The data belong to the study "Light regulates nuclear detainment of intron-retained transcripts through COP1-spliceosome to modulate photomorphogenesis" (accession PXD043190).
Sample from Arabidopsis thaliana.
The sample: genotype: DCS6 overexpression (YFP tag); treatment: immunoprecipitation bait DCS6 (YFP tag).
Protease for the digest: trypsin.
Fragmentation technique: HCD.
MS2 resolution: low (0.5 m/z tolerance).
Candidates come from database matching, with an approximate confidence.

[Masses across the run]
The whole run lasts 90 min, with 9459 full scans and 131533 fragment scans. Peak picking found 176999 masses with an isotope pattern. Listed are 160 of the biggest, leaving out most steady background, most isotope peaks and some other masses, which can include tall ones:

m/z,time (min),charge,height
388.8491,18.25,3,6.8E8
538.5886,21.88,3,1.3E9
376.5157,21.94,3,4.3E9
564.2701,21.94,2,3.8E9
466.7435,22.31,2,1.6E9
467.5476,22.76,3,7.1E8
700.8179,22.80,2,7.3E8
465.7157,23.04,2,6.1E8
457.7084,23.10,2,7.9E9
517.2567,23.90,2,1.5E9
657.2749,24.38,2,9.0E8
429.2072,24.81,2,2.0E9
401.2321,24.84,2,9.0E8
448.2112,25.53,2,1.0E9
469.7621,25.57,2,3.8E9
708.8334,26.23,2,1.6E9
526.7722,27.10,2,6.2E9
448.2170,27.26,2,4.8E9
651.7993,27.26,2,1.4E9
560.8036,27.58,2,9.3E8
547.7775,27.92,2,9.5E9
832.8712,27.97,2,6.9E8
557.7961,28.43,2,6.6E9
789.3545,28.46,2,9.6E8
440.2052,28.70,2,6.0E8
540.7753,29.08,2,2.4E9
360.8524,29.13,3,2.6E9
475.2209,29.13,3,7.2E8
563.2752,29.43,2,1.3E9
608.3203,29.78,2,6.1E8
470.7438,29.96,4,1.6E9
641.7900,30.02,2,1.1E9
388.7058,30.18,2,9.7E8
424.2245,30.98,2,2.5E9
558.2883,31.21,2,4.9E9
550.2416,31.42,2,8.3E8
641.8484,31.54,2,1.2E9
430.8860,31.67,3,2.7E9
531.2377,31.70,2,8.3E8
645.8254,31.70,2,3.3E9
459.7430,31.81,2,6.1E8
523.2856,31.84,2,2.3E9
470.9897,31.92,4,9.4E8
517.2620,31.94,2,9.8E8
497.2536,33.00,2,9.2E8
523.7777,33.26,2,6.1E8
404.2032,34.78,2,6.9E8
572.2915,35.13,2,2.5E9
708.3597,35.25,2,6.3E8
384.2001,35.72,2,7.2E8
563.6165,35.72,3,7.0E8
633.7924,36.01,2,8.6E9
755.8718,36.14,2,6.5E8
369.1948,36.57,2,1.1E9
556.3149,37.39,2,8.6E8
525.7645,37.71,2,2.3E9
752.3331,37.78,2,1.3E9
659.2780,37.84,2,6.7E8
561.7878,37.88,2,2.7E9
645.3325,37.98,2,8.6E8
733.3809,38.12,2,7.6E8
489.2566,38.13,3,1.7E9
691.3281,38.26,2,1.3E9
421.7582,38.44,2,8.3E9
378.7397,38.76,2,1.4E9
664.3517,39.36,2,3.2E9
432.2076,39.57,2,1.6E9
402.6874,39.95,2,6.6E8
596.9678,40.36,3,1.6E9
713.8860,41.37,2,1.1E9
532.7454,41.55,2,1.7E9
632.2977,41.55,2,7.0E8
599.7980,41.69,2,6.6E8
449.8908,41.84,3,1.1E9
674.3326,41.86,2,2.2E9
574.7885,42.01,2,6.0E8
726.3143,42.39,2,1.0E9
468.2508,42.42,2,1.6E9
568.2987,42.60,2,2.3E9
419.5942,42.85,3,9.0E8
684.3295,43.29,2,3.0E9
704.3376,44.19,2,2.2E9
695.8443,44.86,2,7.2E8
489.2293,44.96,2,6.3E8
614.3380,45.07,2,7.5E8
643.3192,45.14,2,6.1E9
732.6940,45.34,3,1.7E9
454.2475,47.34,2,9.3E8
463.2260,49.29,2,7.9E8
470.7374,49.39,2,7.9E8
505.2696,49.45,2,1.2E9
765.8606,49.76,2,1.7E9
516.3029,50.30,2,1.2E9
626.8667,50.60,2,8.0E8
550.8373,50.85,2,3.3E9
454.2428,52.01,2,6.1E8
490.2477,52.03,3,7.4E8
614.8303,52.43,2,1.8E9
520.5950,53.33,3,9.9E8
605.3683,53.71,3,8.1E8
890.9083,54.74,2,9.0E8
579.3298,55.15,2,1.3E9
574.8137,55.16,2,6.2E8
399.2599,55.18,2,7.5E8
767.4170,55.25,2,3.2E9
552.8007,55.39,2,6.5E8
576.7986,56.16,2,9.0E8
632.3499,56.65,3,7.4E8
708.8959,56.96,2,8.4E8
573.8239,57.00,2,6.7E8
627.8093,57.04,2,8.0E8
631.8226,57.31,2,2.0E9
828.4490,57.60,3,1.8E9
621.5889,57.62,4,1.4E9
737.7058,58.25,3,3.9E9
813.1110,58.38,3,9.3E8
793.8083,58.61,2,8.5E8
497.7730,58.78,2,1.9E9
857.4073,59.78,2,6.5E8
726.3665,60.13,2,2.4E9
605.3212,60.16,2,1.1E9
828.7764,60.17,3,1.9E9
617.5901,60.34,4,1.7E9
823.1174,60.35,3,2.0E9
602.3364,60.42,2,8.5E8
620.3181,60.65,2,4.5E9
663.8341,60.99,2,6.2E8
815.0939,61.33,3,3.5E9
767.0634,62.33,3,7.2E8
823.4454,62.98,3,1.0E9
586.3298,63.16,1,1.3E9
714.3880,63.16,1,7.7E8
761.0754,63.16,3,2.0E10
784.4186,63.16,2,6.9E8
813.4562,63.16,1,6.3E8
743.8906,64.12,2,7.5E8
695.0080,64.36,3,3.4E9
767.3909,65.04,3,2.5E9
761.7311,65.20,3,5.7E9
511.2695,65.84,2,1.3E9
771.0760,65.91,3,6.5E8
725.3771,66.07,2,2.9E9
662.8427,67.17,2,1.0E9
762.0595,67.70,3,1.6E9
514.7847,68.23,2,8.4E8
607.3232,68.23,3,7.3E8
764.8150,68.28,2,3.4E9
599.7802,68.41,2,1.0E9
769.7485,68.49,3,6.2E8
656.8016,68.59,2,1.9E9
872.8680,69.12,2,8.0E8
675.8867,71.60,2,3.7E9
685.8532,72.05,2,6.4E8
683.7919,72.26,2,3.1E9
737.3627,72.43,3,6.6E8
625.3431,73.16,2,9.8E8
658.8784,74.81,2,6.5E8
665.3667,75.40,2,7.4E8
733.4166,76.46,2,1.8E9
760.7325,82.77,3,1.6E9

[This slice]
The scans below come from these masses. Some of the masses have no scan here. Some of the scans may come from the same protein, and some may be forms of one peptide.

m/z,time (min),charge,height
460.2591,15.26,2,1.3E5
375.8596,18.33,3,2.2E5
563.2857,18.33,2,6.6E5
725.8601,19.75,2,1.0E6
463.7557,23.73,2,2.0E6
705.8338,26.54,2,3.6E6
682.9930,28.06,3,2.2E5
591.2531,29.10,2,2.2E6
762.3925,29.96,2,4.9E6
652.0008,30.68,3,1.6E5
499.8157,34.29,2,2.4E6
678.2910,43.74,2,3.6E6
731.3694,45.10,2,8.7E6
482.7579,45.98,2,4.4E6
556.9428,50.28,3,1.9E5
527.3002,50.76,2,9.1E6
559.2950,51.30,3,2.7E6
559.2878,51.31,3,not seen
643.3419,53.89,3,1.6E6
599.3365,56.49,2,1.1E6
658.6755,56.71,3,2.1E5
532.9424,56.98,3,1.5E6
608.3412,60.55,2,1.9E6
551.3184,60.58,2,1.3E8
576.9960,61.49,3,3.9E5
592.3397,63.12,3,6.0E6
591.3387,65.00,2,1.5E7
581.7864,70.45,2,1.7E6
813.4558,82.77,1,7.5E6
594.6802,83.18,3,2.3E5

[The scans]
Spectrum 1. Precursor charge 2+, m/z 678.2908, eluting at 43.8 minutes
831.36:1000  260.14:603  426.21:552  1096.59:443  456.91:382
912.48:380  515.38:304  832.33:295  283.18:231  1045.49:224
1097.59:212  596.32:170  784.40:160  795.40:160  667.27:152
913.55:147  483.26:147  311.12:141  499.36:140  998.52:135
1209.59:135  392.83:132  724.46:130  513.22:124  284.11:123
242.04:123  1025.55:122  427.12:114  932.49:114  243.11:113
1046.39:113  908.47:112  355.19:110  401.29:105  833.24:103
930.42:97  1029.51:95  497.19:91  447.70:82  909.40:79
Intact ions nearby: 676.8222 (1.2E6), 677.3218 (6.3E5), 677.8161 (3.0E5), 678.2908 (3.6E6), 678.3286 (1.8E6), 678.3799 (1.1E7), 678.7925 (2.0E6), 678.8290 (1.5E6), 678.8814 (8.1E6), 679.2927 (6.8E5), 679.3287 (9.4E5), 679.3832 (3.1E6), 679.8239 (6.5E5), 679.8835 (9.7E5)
Candidate peptides:
1. YFDVPEGDEER	70%
Source protein: C-terminal binding protein AN (AN, O23702), if the peptide is right
Peaks accounted for: 831.36 (y7) | 930.42 (y8) | 1045.49 (y9) | 311.12 (b2) | 426.21 (b3) | 456.91 (y8-H2O^2) | 283.18 (a2) | 497.19 (a4) | 427.12 (b3 13C) | 832.33 (y7 13C) | 1046.39 (y9 13C)

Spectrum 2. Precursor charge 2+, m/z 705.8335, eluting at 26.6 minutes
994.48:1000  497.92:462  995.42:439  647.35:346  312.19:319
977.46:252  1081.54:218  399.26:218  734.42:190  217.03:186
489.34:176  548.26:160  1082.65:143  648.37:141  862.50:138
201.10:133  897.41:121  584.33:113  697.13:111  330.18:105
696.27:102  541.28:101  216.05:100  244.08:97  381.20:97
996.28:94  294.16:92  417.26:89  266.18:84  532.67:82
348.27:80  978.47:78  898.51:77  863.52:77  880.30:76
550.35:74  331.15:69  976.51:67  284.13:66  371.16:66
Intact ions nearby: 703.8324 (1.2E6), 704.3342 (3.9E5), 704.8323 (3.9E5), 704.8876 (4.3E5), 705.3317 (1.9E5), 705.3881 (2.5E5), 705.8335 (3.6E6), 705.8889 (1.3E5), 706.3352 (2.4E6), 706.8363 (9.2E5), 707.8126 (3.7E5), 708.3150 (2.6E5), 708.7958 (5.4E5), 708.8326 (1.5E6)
Candidate peptides:
1. ESLSPGQQHVSQN	99%
Source protein: C-terminal binding protein AN (AN, O23702)
Peaks accounted for: 348.27 (y3) | 584.33 (y5) | 897.41 (y8) | 994.48 (y9) | 497.92 (y9^2) | 1081.54 (y10) | 541.28 (y10^2) | 217.03 (b2) | 330.18 (b3) | 417.26 (b4) | 244.08 (y2-NH3) | 880.30 (y8-NH3) | 976.51 (y9-H2O) | 977.46 (y9-NH3) | 312.19 (b3-H2O) | 399.26 (b4-H2O) | 697.13 (parent-H2O^2) | 898.51 (y8 13C) | 978.47 (y9-NH3 13C) | 995.42 (y9 13C) | 1082.65 (y10 13C)

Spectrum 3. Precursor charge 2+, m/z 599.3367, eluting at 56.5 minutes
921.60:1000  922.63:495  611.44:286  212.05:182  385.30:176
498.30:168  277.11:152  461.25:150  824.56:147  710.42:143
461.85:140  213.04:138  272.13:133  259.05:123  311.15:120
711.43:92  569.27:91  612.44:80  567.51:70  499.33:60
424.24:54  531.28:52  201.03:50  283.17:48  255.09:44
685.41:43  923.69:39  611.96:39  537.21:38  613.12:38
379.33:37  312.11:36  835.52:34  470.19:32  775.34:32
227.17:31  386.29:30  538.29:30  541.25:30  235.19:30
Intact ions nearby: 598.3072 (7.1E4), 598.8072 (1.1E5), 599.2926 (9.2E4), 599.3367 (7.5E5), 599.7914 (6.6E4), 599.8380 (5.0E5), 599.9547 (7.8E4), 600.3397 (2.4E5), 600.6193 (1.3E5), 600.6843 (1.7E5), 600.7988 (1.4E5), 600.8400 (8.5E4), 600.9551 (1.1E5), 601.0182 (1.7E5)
Candidate peptides:
1. EM(ox)PNVLILPR	99%
Source protein: C-terminal binding protein AN (AN, O23702)
Peaks accounted for: 272.13 (y2) | 385.30 (y3) | 498.30 (y4) | 611.44 (y5) | 710.42 (y6) | 824.56 (y7) | 921.60 (y8) | 461.25 (y8^2) | 277.11 (b2) | 255.09 (y2-NH3) | 259.05 (b2-H2O) | 470.19 (b4-H2O) | 569.27 (b5-H2O) | 386.29 (y3 13C) | 499.33 (y4 13C) | 922.63 (y8 13C)

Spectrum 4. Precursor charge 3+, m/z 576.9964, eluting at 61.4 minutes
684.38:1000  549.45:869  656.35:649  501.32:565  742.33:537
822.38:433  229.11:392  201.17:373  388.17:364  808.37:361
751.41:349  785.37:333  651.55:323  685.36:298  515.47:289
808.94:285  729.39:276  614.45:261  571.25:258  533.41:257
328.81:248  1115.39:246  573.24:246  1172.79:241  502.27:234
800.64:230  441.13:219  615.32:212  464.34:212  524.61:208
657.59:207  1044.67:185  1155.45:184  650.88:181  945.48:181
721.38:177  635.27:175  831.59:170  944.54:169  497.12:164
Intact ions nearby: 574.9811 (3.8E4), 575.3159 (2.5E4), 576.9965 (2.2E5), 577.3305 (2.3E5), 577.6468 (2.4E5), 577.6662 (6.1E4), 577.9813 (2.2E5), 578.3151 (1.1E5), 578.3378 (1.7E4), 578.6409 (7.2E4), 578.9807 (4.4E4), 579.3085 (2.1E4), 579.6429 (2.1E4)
Candidate peptides:
1. IDSLKEVNTDLIGAIK	99%
Source protein: hypothetical protein (AT9943_LOCUS23266, A0A7G2FN69)
Peaks accounted for: 388.17 (y4) | 501.32 (y5) | 614.45 (y6) | 729.39 (y7) | 944.54 (y9) | 650.88 (y12^2) | 751.41 (y14^2) | 808.37 (y15^2) | 229.11 (b2) | 785.37 (b7) | 1115.39 (b10) | 441.13 (b8-H2O^2) | 549.45 (b10-H2O^2) | 201.17 (a2) | 571.25 (parent-H2O^3) | 502.27 (y5 13C)

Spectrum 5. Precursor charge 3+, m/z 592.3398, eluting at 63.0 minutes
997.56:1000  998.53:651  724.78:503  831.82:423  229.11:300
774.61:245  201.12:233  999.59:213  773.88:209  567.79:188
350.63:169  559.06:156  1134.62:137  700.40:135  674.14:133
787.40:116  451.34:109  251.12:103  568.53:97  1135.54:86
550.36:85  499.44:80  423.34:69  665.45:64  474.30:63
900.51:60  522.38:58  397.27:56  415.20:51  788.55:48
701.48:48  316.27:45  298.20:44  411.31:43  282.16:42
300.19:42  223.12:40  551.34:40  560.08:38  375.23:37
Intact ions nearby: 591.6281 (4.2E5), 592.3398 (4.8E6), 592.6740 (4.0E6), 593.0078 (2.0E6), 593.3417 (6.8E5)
Candidate peptides:
1. LDVTVLHPLSPEVISR	99%
Source protein: protein-synthesizing GTPase (At1g04170, A0A384KBB6)
Peaks accounted for: 375.23 (y3) | 474.30 (y4) | 700.40 (y6) | 350.63 (y6^2) | 787.40 (y7) | 900.51 (y8) | 997.56 (y9) | 499.44 (y9^2) | 1134.62 (y10) | 567.79 (y10^2) | 674.14 (y12^2) | 724.78 (y13^2) | 773.88 (y14^2) | 831.82 (y15^2) | 229.11 (b2) | 411.31 (b4-H2O) | 201.12 (a2) | 300.19 (a3) | 701.48 (y6 13C) | 788.55 (y7 13C) | 998.53 (y9 13C) | 1135.54 (y10 13C)

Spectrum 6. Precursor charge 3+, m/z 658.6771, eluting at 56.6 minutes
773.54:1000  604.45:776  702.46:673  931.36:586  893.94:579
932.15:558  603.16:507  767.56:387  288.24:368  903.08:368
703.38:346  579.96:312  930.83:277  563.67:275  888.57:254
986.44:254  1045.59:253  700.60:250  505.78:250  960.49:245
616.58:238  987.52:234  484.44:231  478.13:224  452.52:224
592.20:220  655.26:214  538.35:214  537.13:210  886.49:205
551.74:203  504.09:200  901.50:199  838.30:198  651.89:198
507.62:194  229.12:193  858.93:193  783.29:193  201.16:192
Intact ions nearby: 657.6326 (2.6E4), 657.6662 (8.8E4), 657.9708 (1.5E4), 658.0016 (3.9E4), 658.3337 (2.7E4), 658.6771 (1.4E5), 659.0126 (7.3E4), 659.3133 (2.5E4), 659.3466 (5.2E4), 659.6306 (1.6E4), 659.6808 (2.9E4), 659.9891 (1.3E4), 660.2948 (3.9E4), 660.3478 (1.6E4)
Candidate peptides:
1. LGTFRPEQGSQAVWELR	99%
Source protein: Phosphoinositide phosphatase SAC4 (SAC4, Q7XZU1)
Peaks accounted for: 288.24 (y2) | 603.16 (y4) | 702.46 (y5) | 773.54 (y6) | 901.50 (y7) | 1045.59 (y9) | 651.89 (y11^2) | 700.60 (y12^2) | 931.36 (y16^2) | 986.44 (b9) | 537.13 (b10^2) | 703.38 (y5 13C)

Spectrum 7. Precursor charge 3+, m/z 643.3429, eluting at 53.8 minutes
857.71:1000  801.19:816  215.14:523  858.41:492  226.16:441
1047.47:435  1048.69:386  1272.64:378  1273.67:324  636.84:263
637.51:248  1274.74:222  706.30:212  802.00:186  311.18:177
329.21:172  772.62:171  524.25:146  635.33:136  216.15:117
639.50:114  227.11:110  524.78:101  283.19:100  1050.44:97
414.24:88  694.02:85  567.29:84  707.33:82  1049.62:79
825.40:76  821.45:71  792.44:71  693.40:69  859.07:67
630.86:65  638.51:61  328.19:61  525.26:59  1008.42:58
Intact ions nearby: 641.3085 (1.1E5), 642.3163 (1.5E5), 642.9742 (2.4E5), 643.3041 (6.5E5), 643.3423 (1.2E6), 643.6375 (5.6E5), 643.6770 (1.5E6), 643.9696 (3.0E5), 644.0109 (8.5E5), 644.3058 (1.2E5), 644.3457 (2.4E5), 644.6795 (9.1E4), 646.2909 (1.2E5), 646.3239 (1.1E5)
Candidate peptides:
1. TIIGGTIPKPEDAPESFR	99%
Source protein: DNA-directed RNA polymerase subunit beta (rpoB, P50546)
Peaks accounted for: 635.33 (y5) | 706.30 (y6) | 821.45 (y7) | 1047.47 (y9) | 524.25 (y9^2) | 1272.64 (y11) | 636.84 (y11^2) | 693.40 (y12^2) | 772.62 (y14^2) | 801.19 (y15^2) | 857.71 (y16^2) | 215.14 (b2) | 328.19 (b3) | 311.18 (b3-NH3) | 414.24 (a5) | 707.33 (y6 13C) | 1273.67 (y11 13C)

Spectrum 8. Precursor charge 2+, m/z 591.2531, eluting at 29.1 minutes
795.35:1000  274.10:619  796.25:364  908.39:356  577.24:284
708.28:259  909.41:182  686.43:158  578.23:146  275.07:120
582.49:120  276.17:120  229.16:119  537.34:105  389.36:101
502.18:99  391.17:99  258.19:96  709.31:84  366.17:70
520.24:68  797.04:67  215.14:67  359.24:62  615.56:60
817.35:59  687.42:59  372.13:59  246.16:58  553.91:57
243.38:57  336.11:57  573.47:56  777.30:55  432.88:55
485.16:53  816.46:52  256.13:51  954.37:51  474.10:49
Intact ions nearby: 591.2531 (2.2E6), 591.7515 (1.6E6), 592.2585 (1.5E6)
Candidate peptides:
1. SGEISMGEDEK	99%
Source protein: Phosphoinositide phosphatase SAC4 (SAC4, Q7XZU1)
Peaks accounted for: 276.17 (y2) | 391.17 (y3) | 520.24 (y4) | 577.24 (y5) | 708.28 (y6) | 795.35 (y7) | 908.39 (y8) | 274.10 (b3) | 474.10 (b5) | 258.19 (y2-H2O) | 502.18 (y4-H2O) | 777.30 (y7-H2O) | 389.36 (y7-H2O^2) | 256.13 (b3-H2O) | 246.16 (a3) | 359.24 (a4) | 582.49 (parent-H2O^2) | 578.23 (y5 13C) | 709.31 (y6 13C) | 796.25 (y7 13C) | 909.41 (y8 13C)

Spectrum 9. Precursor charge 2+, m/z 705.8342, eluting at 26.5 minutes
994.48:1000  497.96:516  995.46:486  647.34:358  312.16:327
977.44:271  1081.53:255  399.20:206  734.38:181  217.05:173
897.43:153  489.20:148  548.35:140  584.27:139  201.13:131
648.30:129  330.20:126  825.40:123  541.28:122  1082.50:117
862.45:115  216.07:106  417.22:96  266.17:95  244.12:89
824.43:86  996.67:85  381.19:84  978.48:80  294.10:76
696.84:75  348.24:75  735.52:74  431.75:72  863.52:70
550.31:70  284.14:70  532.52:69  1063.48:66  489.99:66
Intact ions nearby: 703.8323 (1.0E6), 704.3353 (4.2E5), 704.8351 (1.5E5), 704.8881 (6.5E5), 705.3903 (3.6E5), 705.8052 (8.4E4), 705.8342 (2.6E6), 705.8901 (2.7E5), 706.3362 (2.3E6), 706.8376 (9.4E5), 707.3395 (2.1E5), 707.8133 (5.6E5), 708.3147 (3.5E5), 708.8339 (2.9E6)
Same precursor as scan 2 and at about the same time. Shared peaks include scan 2's b4, y3, y5, y8, y9, y9^2, y10 and y10^2.
Candidate peptides:
1. ESLSPGQQHVSQN	99%
Source protein: C-terminal binding protein AN (AN, O23702)
Peaks accounted for: 348.24 (y3) | 584.27 (y5) | 897.43 (y8) | 994.48 (y9) | 497.96 (y9^2) | 1081.53 (y10) | 541.28 (y10^2) | 217.05 (b2) | 330.20 (b3) | 417.22 (b4) | 244.12 (y2-NH3) | 977.44 (y9-NH3) | 312.16 (b3-H2O) | 399.20 (b4-H2O) | 696.84 (parent-H2O^2) | 978.48 (y9-NH3 13C) | 995.46 (y9 13C) | 1082.50 (y10 13C)

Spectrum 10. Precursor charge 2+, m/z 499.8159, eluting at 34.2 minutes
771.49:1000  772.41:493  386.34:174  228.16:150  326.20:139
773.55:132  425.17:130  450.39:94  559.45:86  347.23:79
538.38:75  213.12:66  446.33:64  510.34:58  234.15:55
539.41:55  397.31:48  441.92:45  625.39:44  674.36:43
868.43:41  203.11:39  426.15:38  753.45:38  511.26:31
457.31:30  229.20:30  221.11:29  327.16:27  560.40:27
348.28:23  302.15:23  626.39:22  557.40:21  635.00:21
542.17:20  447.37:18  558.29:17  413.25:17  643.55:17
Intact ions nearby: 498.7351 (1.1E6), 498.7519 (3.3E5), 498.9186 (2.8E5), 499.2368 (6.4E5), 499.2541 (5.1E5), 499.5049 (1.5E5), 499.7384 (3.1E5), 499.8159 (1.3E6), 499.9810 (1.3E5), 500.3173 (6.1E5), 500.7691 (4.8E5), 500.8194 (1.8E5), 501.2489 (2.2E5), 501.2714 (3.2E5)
Candidate peptides:
1. VKPDIVLSK	99%
Source protein: Phosphoinositide phosphatase SAC4 (SAC4, Q7XZU1)
Peaks accounted for: 234.15 (y2) | 347.23 (y3) | 446.33 (y4) | 559.45 (y5) | 674.36 (y6) | 771.49 (y7) | 386.34 (y7^2) | 450.39 (y8^2) | 228.16 (b2) | 753.45 (y7-H2O) | 447.37 (y4 13C) | 560.40 (y5 13C) | 772.41 (y7 13C)

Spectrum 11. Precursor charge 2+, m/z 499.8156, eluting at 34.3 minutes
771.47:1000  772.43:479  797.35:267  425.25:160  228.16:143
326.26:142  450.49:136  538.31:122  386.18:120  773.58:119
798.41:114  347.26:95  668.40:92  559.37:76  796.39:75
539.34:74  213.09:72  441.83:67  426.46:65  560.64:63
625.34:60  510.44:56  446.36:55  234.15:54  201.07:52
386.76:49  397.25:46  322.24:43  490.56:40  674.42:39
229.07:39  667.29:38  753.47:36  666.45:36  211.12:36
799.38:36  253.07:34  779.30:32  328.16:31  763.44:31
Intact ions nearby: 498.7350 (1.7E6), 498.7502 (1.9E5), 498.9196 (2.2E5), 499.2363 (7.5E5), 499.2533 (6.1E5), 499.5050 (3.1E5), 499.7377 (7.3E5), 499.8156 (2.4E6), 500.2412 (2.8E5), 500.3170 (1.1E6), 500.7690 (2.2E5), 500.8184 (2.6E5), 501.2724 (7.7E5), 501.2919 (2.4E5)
The same precursor as scan 10 and at about the same time. Recurring here: scan 10's y2, y3, y4, y5, y6, y7, y7^2 and y8^2.
Candidate peptides:
1. VKPDIVLSK	99%
Source protein: Phosphoinositide phosphatase SAC4 (SAC4, Q7XZU1)
Peaks accounted for: 234.15 (y2) | 347.26 (y3) | 446.36 (y4) | 559.37 (y5) | 674.42 (y6) | 771.47 (y7) | 386.18 (y7^2) | 450.49 (y8^2) | 228.16 (b2) | 753.47 (y7-H2O) | 211.12 (b2-NH3) | 772.43 (y7 13C)

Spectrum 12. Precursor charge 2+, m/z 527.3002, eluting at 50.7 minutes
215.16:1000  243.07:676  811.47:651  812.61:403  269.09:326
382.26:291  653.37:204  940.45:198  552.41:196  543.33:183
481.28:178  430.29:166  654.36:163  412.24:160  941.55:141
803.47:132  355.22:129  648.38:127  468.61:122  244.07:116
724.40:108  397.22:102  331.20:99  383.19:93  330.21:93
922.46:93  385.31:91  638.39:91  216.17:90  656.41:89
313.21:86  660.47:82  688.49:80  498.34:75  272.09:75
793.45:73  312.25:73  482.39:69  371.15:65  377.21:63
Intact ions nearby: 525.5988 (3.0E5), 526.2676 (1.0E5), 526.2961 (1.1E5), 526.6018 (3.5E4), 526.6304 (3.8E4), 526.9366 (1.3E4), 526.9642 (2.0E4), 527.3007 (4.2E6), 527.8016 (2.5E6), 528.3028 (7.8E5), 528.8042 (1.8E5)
Candidate peptides:
1. IESATAVLLH	99%
Source protein: C-terminal binding protein AN (AN, O23702)
Peaks accounted for: 269.09 (y2) | 382.26 (y3) | 481.28 (y4) | 552.41 (y5) | 653.37 (y6) | 724.40 (y7) | 811.47 (y8) | 940.45 (y9) | 243.07 (b2) | 330.21 (b3) | 793.45 (y8-H2O) | 922.46 (y9-H2O) | 312.25 (b3-H2O) | 215.16 (a2) | 482.39 (y4 13C) | 812.61 (y8 13C) | 941.55 (y9 13C)

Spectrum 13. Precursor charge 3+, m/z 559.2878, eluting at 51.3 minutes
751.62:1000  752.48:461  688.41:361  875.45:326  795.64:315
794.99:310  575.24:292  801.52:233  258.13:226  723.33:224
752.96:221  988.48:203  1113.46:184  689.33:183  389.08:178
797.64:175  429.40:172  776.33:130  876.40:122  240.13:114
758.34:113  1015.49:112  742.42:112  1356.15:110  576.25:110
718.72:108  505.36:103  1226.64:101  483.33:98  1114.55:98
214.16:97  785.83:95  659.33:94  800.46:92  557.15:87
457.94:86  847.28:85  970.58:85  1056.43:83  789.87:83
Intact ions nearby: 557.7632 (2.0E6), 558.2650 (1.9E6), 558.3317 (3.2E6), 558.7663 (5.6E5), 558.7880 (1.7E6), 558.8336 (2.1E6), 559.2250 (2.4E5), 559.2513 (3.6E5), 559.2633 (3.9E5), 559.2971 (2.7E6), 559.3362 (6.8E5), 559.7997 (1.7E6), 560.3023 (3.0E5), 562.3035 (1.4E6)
Candidate peptides:
1. SSGSADRDVILADLEK	99%
Source protein: Remorin (DBP, O80837)
Peaks accounted for: 575.24 (y5) | 688.41 (y6) | 801.52 (y7) | 1015.49 (y9) | 723.33 (y13^2) | 751.62 (y14^2) | 794.99 (y15^2) | 776.33 (b8) | 875.45 (b9) | 988.48 (b10) | 258.13 (y2-H2O) | 742.42 (y14-H2O^2) | 214.16 (b3-H2O) | 758.34 (b8-H2O) | 429.40 (b9-H2O^2) | 389.08 (b8^2 or y3) | 576.25 (y5 13C) | 689.33 (y6 13C) | 876.40 (b9 13C)

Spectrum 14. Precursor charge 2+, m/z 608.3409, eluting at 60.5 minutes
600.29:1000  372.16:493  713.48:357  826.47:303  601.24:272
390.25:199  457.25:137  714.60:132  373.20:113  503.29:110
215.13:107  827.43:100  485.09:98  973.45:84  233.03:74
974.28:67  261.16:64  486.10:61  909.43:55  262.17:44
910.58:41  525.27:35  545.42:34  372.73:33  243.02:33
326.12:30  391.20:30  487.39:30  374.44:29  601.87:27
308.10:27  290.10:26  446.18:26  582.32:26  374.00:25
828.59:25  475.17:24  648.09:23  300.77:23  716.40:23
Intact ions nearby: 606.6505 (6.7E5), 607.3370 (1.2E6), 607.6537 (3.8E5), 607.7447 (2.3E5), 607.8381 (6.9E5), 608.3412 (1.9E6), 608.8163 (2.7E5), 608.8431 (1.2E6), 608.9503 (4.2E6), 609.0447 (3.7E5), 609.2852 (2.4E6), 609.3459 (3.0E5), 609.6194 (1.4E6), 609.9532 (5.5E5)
Candidate peptides:
1. EIM(ox)ILPIGASR	99%
Source protein: Cytosolic enolase 3 (ENO3, Q9ZW34)
Peaks accounted for: 262.17 (y2) | 600.29 (y6) | 300.77 (y6^2) | 713.48 (y7) | 826.47 (y8) | 973.45 (y9) | 487.39 (y9^2) | 582.32 (y6-H2O) | 372.16 (b3-H2O) | 215.13 (a2) | 475.17 (a4) | 390.25 (y4 or b3) | 503.29 (b4 or y5) | 601.24 (y6 13C) | 714.60 (y7 13C) | 827.43 (y8 13C)

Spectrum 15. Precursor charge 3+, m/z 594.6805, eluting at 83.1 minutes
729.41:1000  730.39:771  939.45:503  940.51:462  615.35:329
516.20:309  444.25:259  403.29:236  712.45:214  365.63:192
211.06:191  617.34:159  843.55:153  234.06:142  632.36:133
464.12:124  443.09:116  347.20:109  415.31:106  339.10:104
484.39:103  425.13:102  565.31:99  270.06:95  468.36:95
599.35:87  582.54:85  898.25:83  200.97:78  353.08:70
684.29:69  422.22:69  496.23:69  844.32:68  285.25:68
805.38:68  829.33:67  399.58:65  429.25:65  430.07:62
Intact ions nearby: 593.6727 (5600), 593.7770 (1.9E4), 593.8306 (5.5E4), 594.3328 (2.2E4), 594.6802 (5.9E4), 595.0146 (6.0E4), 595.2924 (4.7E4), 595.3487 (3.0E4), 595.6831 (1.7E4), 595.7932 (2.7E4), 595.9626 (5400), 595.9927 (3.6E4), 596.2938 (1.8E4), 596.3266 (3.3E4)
Candidate peptides:
1. SSLLTDLLPLPSTPISK	99%
Source protein: Peroxidase 31 (PER31, Q9LHA7)
Peaks accounted for: 234.06 (y2) | 347.20 (y3) | 444.25 (y4) | 632.36 (y6) | 729.41 (y7) | 939.45 (y9) | 617.34 (b6) | 843.55 (b8) | 615.35 (y6-NH3) | 270.06 (b3-H2O) | 599.35 (b6-H2O) | 712.45 (b7-H2O or y7-NH3)

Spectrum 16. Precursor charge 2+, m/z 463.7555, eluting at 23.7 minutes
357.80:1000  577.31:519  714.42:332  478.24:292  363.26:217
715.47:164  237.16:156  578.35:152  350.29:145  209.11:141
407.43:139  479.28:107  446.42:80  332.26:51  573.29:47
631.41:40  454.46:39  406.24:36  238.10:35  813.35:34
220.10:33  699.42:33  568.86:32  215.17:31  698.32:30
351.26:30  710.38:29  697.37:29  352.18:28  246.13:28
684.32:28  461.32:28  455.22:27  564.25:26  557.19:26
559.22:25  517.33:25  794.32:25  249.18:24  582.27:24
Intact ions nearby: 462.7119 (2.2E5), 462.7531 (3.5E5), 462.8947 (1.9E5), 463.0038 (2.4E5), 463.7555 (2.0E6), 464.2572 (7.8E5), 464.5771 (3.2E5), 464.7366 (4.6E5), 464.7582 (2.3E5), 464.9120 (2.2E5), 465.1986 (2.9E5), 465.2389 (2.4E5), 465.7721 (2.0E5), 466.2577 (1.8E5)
Candidate peptides:
1. LVHVDTSR	99%
Source protein: C-terminal binding protein AN (AN, O23702)
Peaks accounted for: 363.26 (y3) | 478.24 (y4) | 577.31 (y5) | 714.42 (y6) | 357.80 (y6^2) | 407.43 (y7^2) | 350.29 (b3) | 564.25 (b5) | 461.32 (y4-NH3) | 559.22 (y5-H2O) | 697.37 (y6-NH3) | 332.26 (b3-H2O) | 351.26 (b3 13C) | 479.28 (y4 13C) | 578.35 (y5 13C) | 715.47 (y6 13C)

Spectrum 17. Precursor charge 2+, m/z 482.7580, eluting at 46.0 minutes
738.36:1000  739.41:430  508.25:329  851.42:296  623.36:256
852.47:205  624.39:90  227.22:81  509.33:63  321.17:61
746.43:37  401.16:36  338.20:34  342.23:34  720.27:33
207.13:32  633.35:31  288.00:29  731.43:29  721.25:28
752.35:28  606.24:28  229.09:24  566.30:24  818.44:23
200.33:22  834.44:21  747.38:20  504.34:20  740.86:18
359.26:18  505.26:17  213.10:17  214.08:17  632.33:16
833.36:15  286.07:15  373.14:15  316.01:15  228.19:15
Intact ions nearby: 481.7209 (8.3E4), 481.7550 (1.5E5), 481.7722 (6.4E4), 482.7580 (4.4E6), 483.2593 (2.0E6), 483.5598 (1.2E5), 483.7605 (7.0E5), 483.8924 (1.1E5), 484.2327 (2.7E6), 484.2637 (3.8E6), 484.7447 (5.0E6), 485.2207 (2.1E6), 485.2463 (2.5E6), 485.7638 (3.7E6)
Candidate peptides:
1. LLDDGLYR	99%
Source protein: BTB/POZ domain-containing protein At1g30440 (At1g30440, Q9S9Q9)
Peaks accounted for: 338.20 (y2) | 508.25 (y4) | 623.36 (y5) | 738.36 (y6) | 851.42 (y7) | 227.22 (b2) | 342.23 (b3) | 321.17 (y2-NH3) | 606.24 (y5-NH3) | 720.27 (y6-H2O) | 834.44 (y7-NH3) | 509.33 (y4 13C) | 624.39 (y5 13C) | 739.41 (y6 13C) | 852.47 (y7 13C)

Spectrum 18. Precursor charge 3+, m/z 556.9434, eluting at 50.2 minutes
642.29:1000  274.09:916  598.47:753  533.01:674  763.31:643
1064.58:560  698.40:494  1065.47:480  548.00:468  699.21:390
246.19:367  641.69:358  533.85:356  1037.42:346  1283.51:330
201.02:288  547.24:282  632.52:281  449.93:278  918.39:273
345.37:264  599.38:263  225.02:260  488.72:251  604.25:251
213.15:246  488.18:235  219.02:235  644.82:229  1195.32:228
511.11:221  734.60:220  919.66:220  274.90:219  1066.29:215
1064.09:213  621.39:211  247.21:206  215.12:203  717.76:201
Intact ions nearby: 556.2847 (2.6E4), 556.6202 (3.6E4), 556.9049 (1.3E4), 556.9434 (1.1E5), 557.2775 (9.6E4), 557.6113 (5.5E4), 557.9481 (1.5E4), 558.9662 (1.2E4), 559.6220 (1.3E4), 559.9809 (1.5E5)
Candidate peptides:
1. SGEISMGEDEKFLVK	90%
Source protein: Phosphoinositide phosphatase SAC4 (SAC4, Q7XZU1)
Peaks accounted for: 246.19 (y2) | 1064.58 (y9) | 533.01 (y9^2) | 598.47 (y10^2) | 642.29 (y11^2) | 698.40 (y12^2) | 274.09 (b3) | 488.18 (y4-H2O) | 763.31 (y6 or y13^2) | 1065.47 (y9 13C)

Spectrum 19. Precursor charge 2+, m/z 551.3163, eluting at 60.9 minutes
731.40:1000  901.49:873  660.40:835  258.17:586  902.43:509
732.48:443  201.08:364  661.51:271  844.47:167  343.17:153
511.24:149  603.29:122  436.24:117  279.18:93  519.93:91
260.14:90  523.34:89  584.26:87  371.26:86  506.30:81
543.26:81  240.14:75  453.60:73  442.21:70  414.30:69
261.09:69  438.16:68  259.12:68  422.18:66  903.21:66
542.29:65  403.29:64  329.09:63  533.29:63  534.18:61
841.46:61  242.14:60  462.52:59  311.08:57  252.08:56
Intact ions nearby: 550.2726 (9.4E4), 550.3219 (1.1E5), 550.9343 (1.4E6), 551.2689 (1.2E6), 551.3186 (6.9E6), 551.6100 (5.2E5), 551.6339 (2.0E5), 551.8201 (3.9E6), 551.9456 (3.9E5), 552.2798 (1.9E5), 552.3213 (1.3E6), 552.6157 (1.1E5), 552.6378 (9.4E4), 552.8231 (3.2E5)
Candidate peptides:
1. SLGLAGSLLDR	99%
Source protein: DNA-directed RNA polymerase subunit beta (rpoB, P50546)
Peaks accounted for: 403.29 (y3) | 603.29 (y5) | 660.40 (y6) | 731.40 (y7) | 844.47 (y8) | 901.49 (y9) | 201.08 (b2) | 258.17 (b3) | 371.26 (b4) | 442.21 (b5) | 240.14 (b3-H2O) | 343.17 (a4) | 542.29 (parent-H2O^2) | 543.26 (parent-NH3^2) | 661.51 (y6 13C) | 732.48 (y7 13C) | 902.43 (y9 13C)

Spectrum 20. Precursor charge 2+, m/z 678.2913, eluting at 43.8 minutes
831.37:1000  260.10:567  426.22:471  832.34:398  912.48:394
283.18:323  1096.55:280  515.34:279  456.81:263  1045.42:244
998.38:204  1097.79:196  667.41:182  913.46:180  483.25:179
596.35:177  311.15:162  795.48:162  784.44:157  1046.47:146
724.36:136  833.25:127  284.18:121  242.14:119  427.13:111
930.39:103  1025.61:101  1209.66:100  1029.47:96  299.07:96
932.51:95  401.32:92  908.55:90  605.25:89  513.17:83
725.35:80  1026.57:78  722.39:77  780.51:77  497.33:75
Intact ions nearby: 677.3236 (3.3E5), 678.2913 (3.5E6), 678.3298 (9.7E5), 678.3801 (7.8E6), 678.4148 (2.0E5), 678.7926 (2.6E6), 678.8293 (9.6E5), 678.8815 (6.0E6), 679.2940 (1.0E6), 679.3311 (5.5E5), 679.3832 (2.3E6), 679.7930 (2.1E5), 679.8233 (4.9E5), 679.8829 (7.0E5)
Candidate peptides:
1. YFDVPEGDEER	99%
Source protein: C-terminal binding protein AN (AN, O23702)
Peaks accounted for: 605.25 (y5) | 831.37 (y7) | 930.39 (y8) | 1045.42 (y9) | 311.15 (b2) | 426.22 (b3) | 283.18 (a2) | 497.33 (a4) | 780.51 (a7) | 427.13 (b3 13C) | 832.34 (y7 13C) | 1046.47 (y9 13C)

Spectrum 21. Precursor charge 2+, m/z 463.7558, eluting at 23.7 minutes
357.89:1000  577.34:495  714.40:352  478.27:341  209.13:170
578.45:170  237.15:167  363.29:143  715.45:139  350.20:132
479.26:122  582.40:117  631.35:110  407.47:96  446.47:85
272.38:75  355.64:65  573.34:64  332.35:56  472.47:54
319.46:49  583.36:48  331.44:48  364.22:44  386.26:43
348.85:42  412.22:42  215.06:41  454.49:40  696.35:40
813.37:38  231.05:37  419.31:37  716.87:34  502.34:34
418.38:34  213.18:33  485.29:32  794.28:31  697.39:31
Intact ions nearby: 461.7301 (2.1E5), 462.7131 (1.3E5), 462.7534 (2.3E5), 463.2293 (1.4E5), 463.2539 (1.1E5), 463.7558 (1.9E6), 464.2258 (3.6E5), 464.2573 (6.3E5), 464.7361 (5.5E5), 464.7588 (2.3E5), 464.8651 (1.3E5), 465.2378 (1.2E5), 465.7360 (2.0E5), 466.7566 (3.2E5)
The same precursor as scan 16 and at about the same time. The peaks in common include that scan's b3, y3, y4, y5, y6, y6^2 and y7^2.
Candidate peptides:
1. LVHVDTSR	99%
Source protein: C-terminal binding protein AN (AN, O23702)
Peaks accounted for: 363.29 (y3) | 478.27 (y4) | 577.34 (y5) | 714.40 (y6) | 357.89 (y6^2) | 813.37 (y7) | 407.47 (y7^2) | 213.18 (b2) | 350.20 (b3) | 696.35 (y6-H2O) | 332.35 (b3-H2O) | 364.22 (y3 13C) | 479.26 (y4 13C) | 578.45 (y5 13C) | 715.45 (y6 13C)

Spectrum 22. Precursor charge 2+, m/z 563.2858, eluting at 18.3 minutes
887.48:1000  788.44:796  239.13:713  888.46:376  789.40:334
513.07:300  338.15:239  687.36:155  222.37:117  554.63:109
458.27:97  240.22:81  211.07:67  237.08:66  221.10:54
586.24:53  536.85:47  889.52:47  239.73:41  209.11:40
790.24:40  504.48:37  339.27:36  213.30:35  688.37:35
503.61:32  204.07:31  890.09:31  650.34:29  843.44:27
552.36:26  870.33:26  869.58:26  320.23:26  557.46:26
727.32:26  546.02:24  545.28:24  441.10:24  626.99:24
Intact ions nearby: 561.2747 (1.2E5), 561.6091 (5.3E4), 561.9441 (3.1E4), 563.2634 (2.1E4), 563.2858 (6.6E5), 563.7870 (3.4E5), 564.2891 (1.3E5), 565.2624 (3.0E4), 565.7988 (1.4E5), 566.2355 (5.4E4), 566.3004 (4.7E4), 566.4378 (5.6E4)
Candidate peptides:
1. THVTTQGPER	99%
Source protein: DNA-directed RNA polymerase subunit beta (rpoB, P50546)
Peaks accounted for: 458.27 (y4) | 586.24 (y5) | 687.36 (y6) | 788.44 (y7) | 887.48 (y8) | 513.07 (y9^2) | 239.13 (b2) | 338.15 (b3) | 221.10 (b2-H2O) | 320.23 (b3-H2O) | 650.34 (b6-H2O) | 211.07 (a2) | 554.63 (parent-H2O^2) | 688.37 (y6 13C) | 789.40 (y7 13C) | 888.46 (y8 13C)

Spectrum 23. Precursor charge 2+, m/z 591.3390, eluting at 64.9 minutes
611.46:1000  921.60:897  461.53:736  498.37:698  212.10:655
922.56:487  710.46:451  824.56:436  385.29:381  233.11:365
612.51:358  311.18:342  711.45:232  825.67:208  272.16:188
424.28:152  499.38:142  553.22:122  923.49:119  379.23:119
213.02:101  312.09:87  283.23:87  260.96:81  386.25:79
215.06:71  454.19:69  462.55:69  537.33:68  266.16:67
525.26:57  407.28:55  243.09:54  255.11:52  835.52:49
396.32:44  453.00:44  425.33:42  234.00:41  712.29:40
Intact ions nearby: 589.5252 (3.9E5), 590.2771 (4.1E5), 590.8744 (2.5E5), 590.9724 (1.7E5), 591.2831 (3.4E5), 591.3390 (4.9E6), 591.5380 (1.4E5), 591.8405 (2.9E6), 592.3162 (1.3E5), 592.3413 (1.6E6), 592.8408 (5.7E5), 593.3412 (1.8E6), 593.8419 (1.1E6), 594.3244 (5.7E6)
Relative to scan 3, the neutral mass is about 16.00 Da lighter. Shared peaks include scan 3's y2, y3, y4, y5, y6, y7, y8 and y8^2. Moved by the same mass: scan 3's b2 to 260.96.
Candidate peptides:
1. EMPNVLILPR	99%
Source protein: C-terminal binding protein AN (AN, O23702)
Peaks accounted for: 272.16 (y2) | 385.29 (y3) | 498.37 (y4) | 611.46 (y5) | 710.46 (y6) | 824.56 (y7) | 921.60 (y8) | 461.53 (y8^2) | 260.96 (b2) | 255.11 (y2-NH3) | 243.09 (b2-H2O) | 454.19 (b4-H2O) | 553.22 (b5-H2O) | 233.11 (a2) | 386.25 (y3 13C) | 499.38 (y4 13C) | 612.51 (y5 13C) | 711.45 (y6 13C) | 825.67 (y7 13C) | 922.56 (y8 13C)

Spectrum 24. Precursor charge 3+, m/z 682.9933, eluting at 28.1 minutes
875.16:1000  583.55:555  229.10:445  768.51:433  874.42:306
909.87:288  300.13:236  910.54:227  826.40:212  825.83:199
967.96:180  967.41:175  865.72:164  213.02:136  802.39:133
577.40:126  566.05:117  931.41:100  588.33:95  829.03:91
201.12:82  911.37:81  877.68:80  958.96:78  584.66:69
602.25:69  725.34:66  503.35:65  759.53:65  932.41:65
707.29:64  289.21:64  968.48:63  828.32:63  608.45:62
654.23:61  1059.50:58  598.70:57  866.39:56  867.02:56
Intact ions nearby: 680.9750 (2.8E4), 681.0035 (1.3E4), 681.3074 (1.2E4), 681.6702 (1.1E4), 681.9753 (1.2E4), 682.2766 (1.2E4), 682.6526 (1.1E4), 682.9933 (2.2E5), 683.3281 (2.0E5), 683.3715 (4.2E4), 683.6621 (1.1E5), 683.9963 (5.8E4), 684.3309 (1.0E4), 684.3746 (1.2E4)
Candidate peptides:
1. IDAPDSSSSQKENNATLNR	99%
Source protein: very-long-chain 3-oxoacyl-CoA synthase (AT9943_LOCUS13404, A0A7G2ES50)
Peaks accounted for: 289.21 (y2) | 503.35 (y4) | 802.39 (y7) | 931.41 (y8) | 1059.50 (y9) | 725.34 (y13^2) | 768.51 (y14^2) | 825.83 (y15^2) | 874.42 (y16^2) | 583.55 (y16^3) | 909.87 (y17^2) | 967.41 (y18^2) | 229.10 (b2) | 300.13 (b3) | 759.53 (y14-H2O^2) | 201.12 (a2) | 865.72 (y16-H2O^2 or y16-NH3^2) | 932.41 (y8 13C)

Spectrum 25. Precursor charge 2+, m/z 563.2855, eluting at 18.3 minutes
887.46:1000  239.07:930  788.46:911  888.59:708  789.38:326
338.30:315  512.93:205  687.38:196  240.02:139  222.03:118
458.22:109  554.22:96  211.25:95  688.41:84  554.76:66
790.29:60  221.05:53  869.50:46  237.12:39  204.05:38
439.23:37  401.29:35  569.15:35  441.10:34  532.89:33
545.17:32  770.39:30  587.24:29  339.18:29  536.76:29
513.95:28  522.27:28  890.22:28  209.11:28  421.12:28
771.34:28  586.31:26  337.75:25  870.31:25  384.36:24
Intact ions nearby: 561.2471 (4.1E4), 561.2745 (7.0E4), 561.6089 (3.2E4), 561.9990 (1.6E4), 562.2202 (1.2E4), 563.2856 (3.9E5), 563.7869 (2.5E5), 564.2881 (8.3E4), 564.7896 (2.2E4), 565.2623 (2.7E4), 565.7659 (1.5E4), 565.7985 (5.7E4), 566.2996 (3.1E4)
Same precursor as scan 22 and at about the same time. Shared peaks include that scan's b2, b3, y4, y5, y6, y7, y8 and y9^2.
Candidate peptides:
1. THVTTQGPER	99%
Source protein: DNA-directed RNA polymerase subunit beta (rpoB, P50546)
Peaks accounted for: 401.29 (y3) | 458.22 (y4) | 586.31 (y5) | 687.38 (y6) | 788.46 (y7) | 887.46 (y8) | 512.93 (y9^2) | 239.07 (b2) | 338.30 (b3) | 439.23 (b4) | 770.39 (y7-H2O) | 869.50 (y8-H2O) | 221.05 (b2-H2O) | 522.27 (b5-H2O) | 211.25 (a2) | 554.22 (parent-H2O^2) | 688.41 (y6 13C) | 789.38 (y7 13C) | 870.31 (y8-H2O 13C) | 888.59 (y8 13C)

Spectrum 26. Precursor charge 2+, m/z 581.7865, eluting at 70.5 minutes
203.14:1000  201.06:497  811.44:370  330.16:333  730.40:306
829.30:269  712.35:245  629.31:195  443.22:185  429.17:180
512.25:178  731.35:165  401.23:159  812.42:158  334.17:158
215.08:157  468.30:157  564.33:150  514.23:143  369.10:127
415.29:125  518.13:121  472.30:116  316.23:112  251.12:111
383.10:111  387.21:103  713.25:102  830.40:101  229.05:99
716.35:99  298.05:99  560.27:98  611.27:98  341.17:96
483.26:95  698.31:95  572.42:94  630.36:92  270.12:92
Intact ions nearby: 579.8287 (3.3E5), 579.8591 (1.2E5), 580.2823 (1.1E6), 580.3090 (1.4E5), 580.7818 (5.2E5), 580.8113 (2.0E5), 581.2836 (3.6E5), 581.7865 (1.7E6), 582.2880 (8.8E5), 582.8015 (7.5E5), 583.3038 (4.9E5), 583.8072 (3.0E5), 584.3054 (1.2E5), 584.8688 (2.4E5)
Candidate peptides:
1. AEEIADTVMAL	99%
Source protein: C-terminal binding protein AN (AN, O23702)
Peaks accounted for: 203.14 (y2) | 334.17 (y3) | 201.06 (b2) | 330.16 (b3) | 443.22 (b4) | 514.23 (b5) | 629.31 (b6) | 730.40 (b7) | 829.30 (b8) | 611.27 (b6-H2O) | 712.35 (b7-H2O) | 811.44 (b8-H2O) | 415.29 (y4-H2O or a4) | 630.36 (b6 13C) | 713.25 (b7-H2O 13C) | 731.35 (b7 13C) | 812.42 (b8-H2O 13C) | 830.40 (b8 13C)

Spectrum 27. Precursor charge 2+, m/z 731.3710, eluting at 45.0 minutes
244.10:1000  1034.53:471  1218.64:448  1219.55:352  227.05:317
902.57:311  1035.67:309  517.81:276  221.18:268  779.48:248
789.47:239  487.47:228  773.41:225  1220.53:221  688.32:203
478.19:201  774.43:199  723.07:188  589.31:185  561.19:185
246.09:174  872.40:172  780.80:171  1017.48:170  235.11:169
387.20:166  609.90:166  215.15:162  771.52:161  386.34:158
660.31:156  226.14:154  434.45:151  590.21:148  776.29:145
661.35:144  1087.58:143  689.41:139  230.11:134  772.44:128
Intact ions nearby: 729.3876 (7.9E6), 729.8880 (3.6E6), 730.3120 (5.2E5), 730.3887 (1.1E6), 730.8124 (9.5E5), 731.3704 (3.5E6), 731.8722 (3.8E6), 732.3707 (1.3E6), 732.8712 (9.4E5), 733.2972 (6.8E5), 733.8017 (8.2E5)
Candidate peptides:
1. DQPSPASPHVVTLN	70%
Source protein: C-terminal binding protein AN (AN, O23702), if the peptide is right
Peaks accounted for: 246.09 (y2) | 779.48 (y7) | 1034.53 (y10) | 517.81 (y10^2) | 1218.64 (y12) | 609.90 (y12^2) | 244.10 (b2) | 226.14 (b2-H2O) | 227.05 (b2-NH3) | 1087.58 (a11) | 1035.67 (y10 13C) | 1219.55 (y12 13C)

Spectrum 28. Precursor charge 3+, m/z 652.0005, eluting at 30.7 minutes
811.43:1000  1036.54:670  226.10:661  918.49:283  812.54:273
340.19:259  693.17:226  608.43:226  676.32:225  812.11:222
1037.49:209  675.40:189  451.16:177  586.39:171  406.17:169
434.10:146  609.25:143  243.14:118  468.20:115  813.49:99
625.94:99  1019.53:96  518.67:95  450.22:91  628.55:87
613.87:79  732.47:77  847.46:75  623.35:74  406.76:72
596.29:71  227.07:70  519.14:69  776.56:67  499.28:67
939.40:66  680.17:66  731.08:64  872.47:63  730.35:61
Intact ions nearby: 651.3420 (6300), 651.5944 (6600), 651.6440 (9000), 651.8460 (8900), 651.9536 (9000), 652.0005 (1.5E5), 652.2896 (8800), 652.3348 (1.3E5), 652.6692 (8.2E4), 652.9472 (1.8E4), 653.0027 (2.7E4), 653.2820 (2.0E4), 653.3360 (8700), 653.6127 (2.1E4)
Candidate peptides:
1. QPNQPQPQPQPQQVRPS	99%
Source protein: Trihelix transcription factor DF1 (DF1, Q9C6K3)
Peaks accounted for: 586.39 (y5) | 811.43 (y7) | 406.17 (y7^2) | 939.40 (y8) | 1036.54 (y9) | 518.67 (y9^2) | 226.10 (b2) | 340.19 (b3) | 468.20 (b4) | 693.17 (b6) | 918.49 (b8) | 1019.53 (y9-NH3) | 450.22 (b4-H2O) | 675.40 (b6-H2O) | 499.28 (b9-H2O^2) | 1037.49 (y9 13C)

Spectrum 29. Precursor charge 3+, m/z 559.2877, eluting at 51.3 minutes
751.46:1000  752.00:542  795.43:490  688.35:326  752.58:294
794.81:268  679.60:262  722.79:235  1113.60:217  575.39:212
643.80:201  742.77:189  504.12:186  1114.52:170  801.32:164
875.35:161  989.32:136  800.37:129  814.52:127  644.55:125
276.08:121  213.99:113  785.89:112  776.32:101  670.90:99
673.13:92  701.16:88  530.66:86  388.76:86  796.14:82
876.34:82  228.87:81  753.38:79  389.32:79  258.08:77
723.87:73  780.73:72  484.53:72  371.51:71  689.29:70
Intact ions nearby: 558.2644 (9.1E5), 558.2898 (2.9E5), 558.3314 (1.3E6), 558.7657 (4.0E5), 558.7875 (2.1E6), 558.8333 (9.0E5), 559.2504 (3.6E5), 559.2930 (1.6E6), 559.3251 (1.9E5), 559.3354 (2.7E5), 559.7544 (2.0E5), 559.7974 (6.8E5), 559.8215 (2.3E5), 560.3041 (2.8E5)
The same precursor as scan 13 and at about the same time. Recurring here: that scan's b8, b9, y5, y6, y7, y14^2 and y15^2.
Candidate peptides:
1. SSGSADRDVILADLEK	99%
Source protein: Remorin (DBP, O80837)
Peaks accounted for: 276.08 (y2) | 389.32 (y3) | 504.12 (y4) | 575.39 (y5) | 688.35 (y6) | 801.32 (y7) | 643.80 (y11^2) | 679.60 (y12^2) | 722.79 (y13^2) | 751.46 (y14^2) | 794.81 (y15^2) | 776.32 (b8) | 388.76 (b8^2) | 875.35 (b9) | 701.16 (b14^2) | 258.08 (y2-H2O) | 785.89 (y15-H2O^2) | 213.99 (b3-H2O) | 689.29 (y6 13C) | 876.34 (b9 13C)

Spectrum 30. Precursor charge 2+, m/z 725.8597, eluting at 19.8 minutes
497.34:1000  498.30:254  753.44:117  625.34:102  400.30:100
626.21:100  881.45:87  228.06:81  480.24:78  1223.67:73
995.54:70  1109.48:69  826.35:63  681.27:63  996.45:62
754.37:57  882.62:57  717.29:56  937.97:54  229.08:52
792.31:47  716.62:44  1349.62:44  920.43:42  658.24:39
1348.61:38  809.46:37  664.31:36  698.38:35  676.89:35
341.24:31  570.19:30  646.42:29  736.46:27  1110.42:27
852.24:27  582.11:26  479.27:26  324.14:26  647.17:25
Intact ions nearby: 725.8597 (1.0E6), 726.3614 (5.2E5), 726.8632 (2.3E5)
Candidate peptides:
1. LNNNNQQQPPQR	99%
Source protein: Trihelix transcription factor DF1 (DF1, Q9C6K3)
Peaks accounted for: 400.30 (y3) | 497.34 (y4) | 625.34 (y5) | 753.44 (y6) | 881.45 (y7) | 995.54 (y8) | 1109.48 (y9) | 1223.67 (y10) | 228.06 (b2) | 570.19 (b5) | 698.38 (b6) | 826.35 (b7) | 479.27 (y4-H2O) | 480.24 (y4-NH3) | 736.46 (y6-NH3) | 324.14 (b3-H2O) | 681.27 (b6-NH3) | 809.46 (b7-NH3) | 754.37 (y6 13C) | 882.62 (y7 13C) | 1110.42 (y9 13C)

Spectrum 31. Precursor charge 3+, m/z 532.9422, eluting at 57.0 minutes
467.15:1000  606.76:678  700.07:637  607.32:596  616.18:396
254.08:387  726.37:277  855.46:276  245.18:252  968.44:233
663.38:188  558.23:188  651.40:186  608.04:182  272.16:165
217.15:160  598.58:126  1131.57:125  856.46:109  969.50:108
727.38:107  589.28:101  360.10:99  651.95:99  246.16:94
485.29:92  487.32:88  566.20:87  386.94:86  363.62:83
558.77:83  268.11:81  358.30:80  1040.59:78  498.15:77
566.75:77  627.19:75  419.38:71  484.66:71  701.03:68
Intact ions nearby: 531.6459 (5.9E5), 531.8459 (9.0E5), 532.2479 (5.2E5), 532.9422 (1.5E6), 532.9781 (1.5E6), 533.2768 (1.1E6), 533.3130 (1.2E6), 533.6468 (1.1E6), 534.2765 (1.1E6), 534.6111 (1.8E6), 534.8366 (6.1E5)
Candidate peptides:
1. ASLIPFIEHNDANR	99%
Source protein: DNA-directed RNA polymerase subunit beta (rpoB, P50546)
Peaks accounted for: 360.10 (y3) | 589.28 (y5) | 726.37 (y6) | 363.62 (y6^2) | 855.46 (y7) | 968.44 (y8) | 484.66 (y8^2) | 558.23 (y9^2) | 606.76 (y10^2) | 663.38 (y11^2) | 272.16 (b3) | 419.38 (y7-H2O^2) | 254.08 (b3-H2O) | 727.38 (y6 13C) | 856.46 (y7 13C) | 969.50 (y8 13C)

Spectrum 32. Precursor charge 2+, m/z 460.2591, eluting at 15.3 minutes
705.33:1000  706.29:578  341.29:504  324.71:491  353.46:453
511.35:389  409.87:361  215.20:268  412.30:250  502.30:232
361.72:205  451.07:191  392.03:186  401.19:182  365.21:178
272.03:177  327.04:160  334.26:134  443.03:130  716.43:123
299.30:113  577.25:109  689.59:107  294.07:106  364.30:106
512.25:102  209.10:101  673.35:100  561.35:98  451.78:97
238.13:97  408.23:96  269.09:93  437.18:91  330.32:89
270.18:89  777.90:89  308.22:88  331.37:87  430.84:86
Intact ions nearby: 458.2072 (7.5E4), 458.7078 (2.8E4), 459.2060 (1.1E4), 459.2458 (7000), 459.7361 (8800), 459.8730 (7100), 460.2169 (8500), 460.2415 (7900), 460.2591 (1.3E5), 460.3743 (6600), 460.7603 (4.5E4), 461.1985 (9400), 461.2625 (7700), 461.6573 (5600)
Candidate peptides:
1. TIGHVAHGK	99%
Source protein: protein-synthesizing GTPase (At1g04170, A0A384KBB6)
Peaks accounted for: 341.29 (y3) | 412.30 (y4) | 511.35 (y5) | 324.71 (y6^2) | 705.33 (y7) | 353.46 (y7^2) | 409.87 (y8^2) | 215.20 (b2) | 716.43 (b7) | 561.35 (b6-H2O) | 512.25 (y5 13C) | 706.29 (y7 13C)

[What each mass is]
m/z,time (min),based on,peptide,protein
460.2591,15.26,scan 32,TIGHVAHGK,protein-synthesizing GTPase (A0A384KBB6)
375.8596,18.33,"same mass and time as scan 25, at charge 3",THVTTQGPER,rpoB
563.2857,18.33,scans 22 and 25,THVTTQGPER,rpoB
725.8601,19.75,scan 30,LNNNNQQQPPQR,DF1
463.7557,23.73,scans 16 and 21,LVHVDTSR,AN
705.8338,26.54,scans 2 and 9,ESLSPGQQHVSQN,AN
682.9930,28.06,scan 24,IDAPDSSSSQKENNATLNR,very-long-chain 3-oxoacyl-CoA synthase (A0A7G2ES50)
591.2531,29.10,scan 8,SGEISMGEDEK,SAC4
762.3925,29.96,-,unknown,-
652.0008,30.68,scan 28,QPNQPQPQPQPQQVRPS,DF1
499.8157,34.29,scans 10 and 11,VKPDIVLSK,SAC4
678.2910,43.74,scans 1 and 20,YFDVPEGDEER,AN
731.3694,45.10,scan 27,DQPSPASPHVVTLN (uncertain),"AN, if the peptide is right"
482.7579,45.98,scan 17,LLDDGLYR,At1g30440
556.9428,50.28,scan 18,SGEISMGEDEKFLVK,SAC4
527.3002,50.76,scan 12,IESATAVLLH,AN
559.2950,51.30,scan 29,SSGSADRDVILADLEK,DBP
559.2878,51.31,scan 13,SSGSADRDVILADLEK,DBP
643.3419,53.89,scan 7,TIIGGTIPKPEDAPESFR,rpoB
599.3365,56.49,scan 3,EM(ox)PNVLILPR,AN
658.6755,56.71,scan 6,LGTFRPEQGSQAVWELR,SAC4
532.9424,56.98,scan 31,ASLIPFIEHNDANR,rpoB
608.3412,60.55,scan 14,EIM(ox)ILPIGASR,ENO3
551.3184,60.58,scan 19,SLGLAGSLLDR,rpoB
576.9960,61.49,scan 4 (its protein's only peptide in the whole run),IDSLKEVNTDLIGAIK,hypothetical protein (A0A7G2FN69) (rests on one peptide)
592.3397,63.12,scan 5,LDVTVLHPLSPEVISR,protein-synthesizing GTPase (A0A384KBB6)
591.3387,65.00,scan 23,EMPNVLILPR,AN
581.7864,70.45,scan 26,AEEIADTVMAL,AN
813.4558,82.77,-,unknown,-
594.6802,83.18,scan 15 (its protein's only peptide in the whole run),SSLLTDLLPLPSTPISK,PER31 (rests on one peptide)

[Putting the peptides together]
- Scans 2, 3, 9, 12, 16, 20, 21, 23 and 26: 6 peptides of C-terminal binding protein AN (AN, O23702). These scans cover residues 58-67, 108-126, 191-201, 298-307 and 395-407 of its 636 residues. Scans 1 and 27 may belong here too.
- Scans 5 and 32: 2 peptides of protein-synthesizing GTPase (At1g04170, A0A384KBB6). These scans cover residues 15-30 and 38-46 of its 465 residues.
- Scans 6, 8, 10, 11 and 18: 4 peptides of Phosphoinositide phosphatase SAC4 (SAC4, Q7XZU1). These scans cover residues 314-322, 600-616 and 625-639 of its 831 residues.
- Scans 7, 19, 22, 25 and 31: 4 peptides of DNA-directed RNA polymerase subunit beta (rpoB, P50546). These scans cover residues 530-543, 697-706, 872-882 and 1025-1042 of its 1072 residues.
- Scans 28 and 30: 2 peptides of Trihelix transcription factor DF1 (DF1, Q9C6K3). These scans cover residues 334-350 and 353-364 of its 603 residues.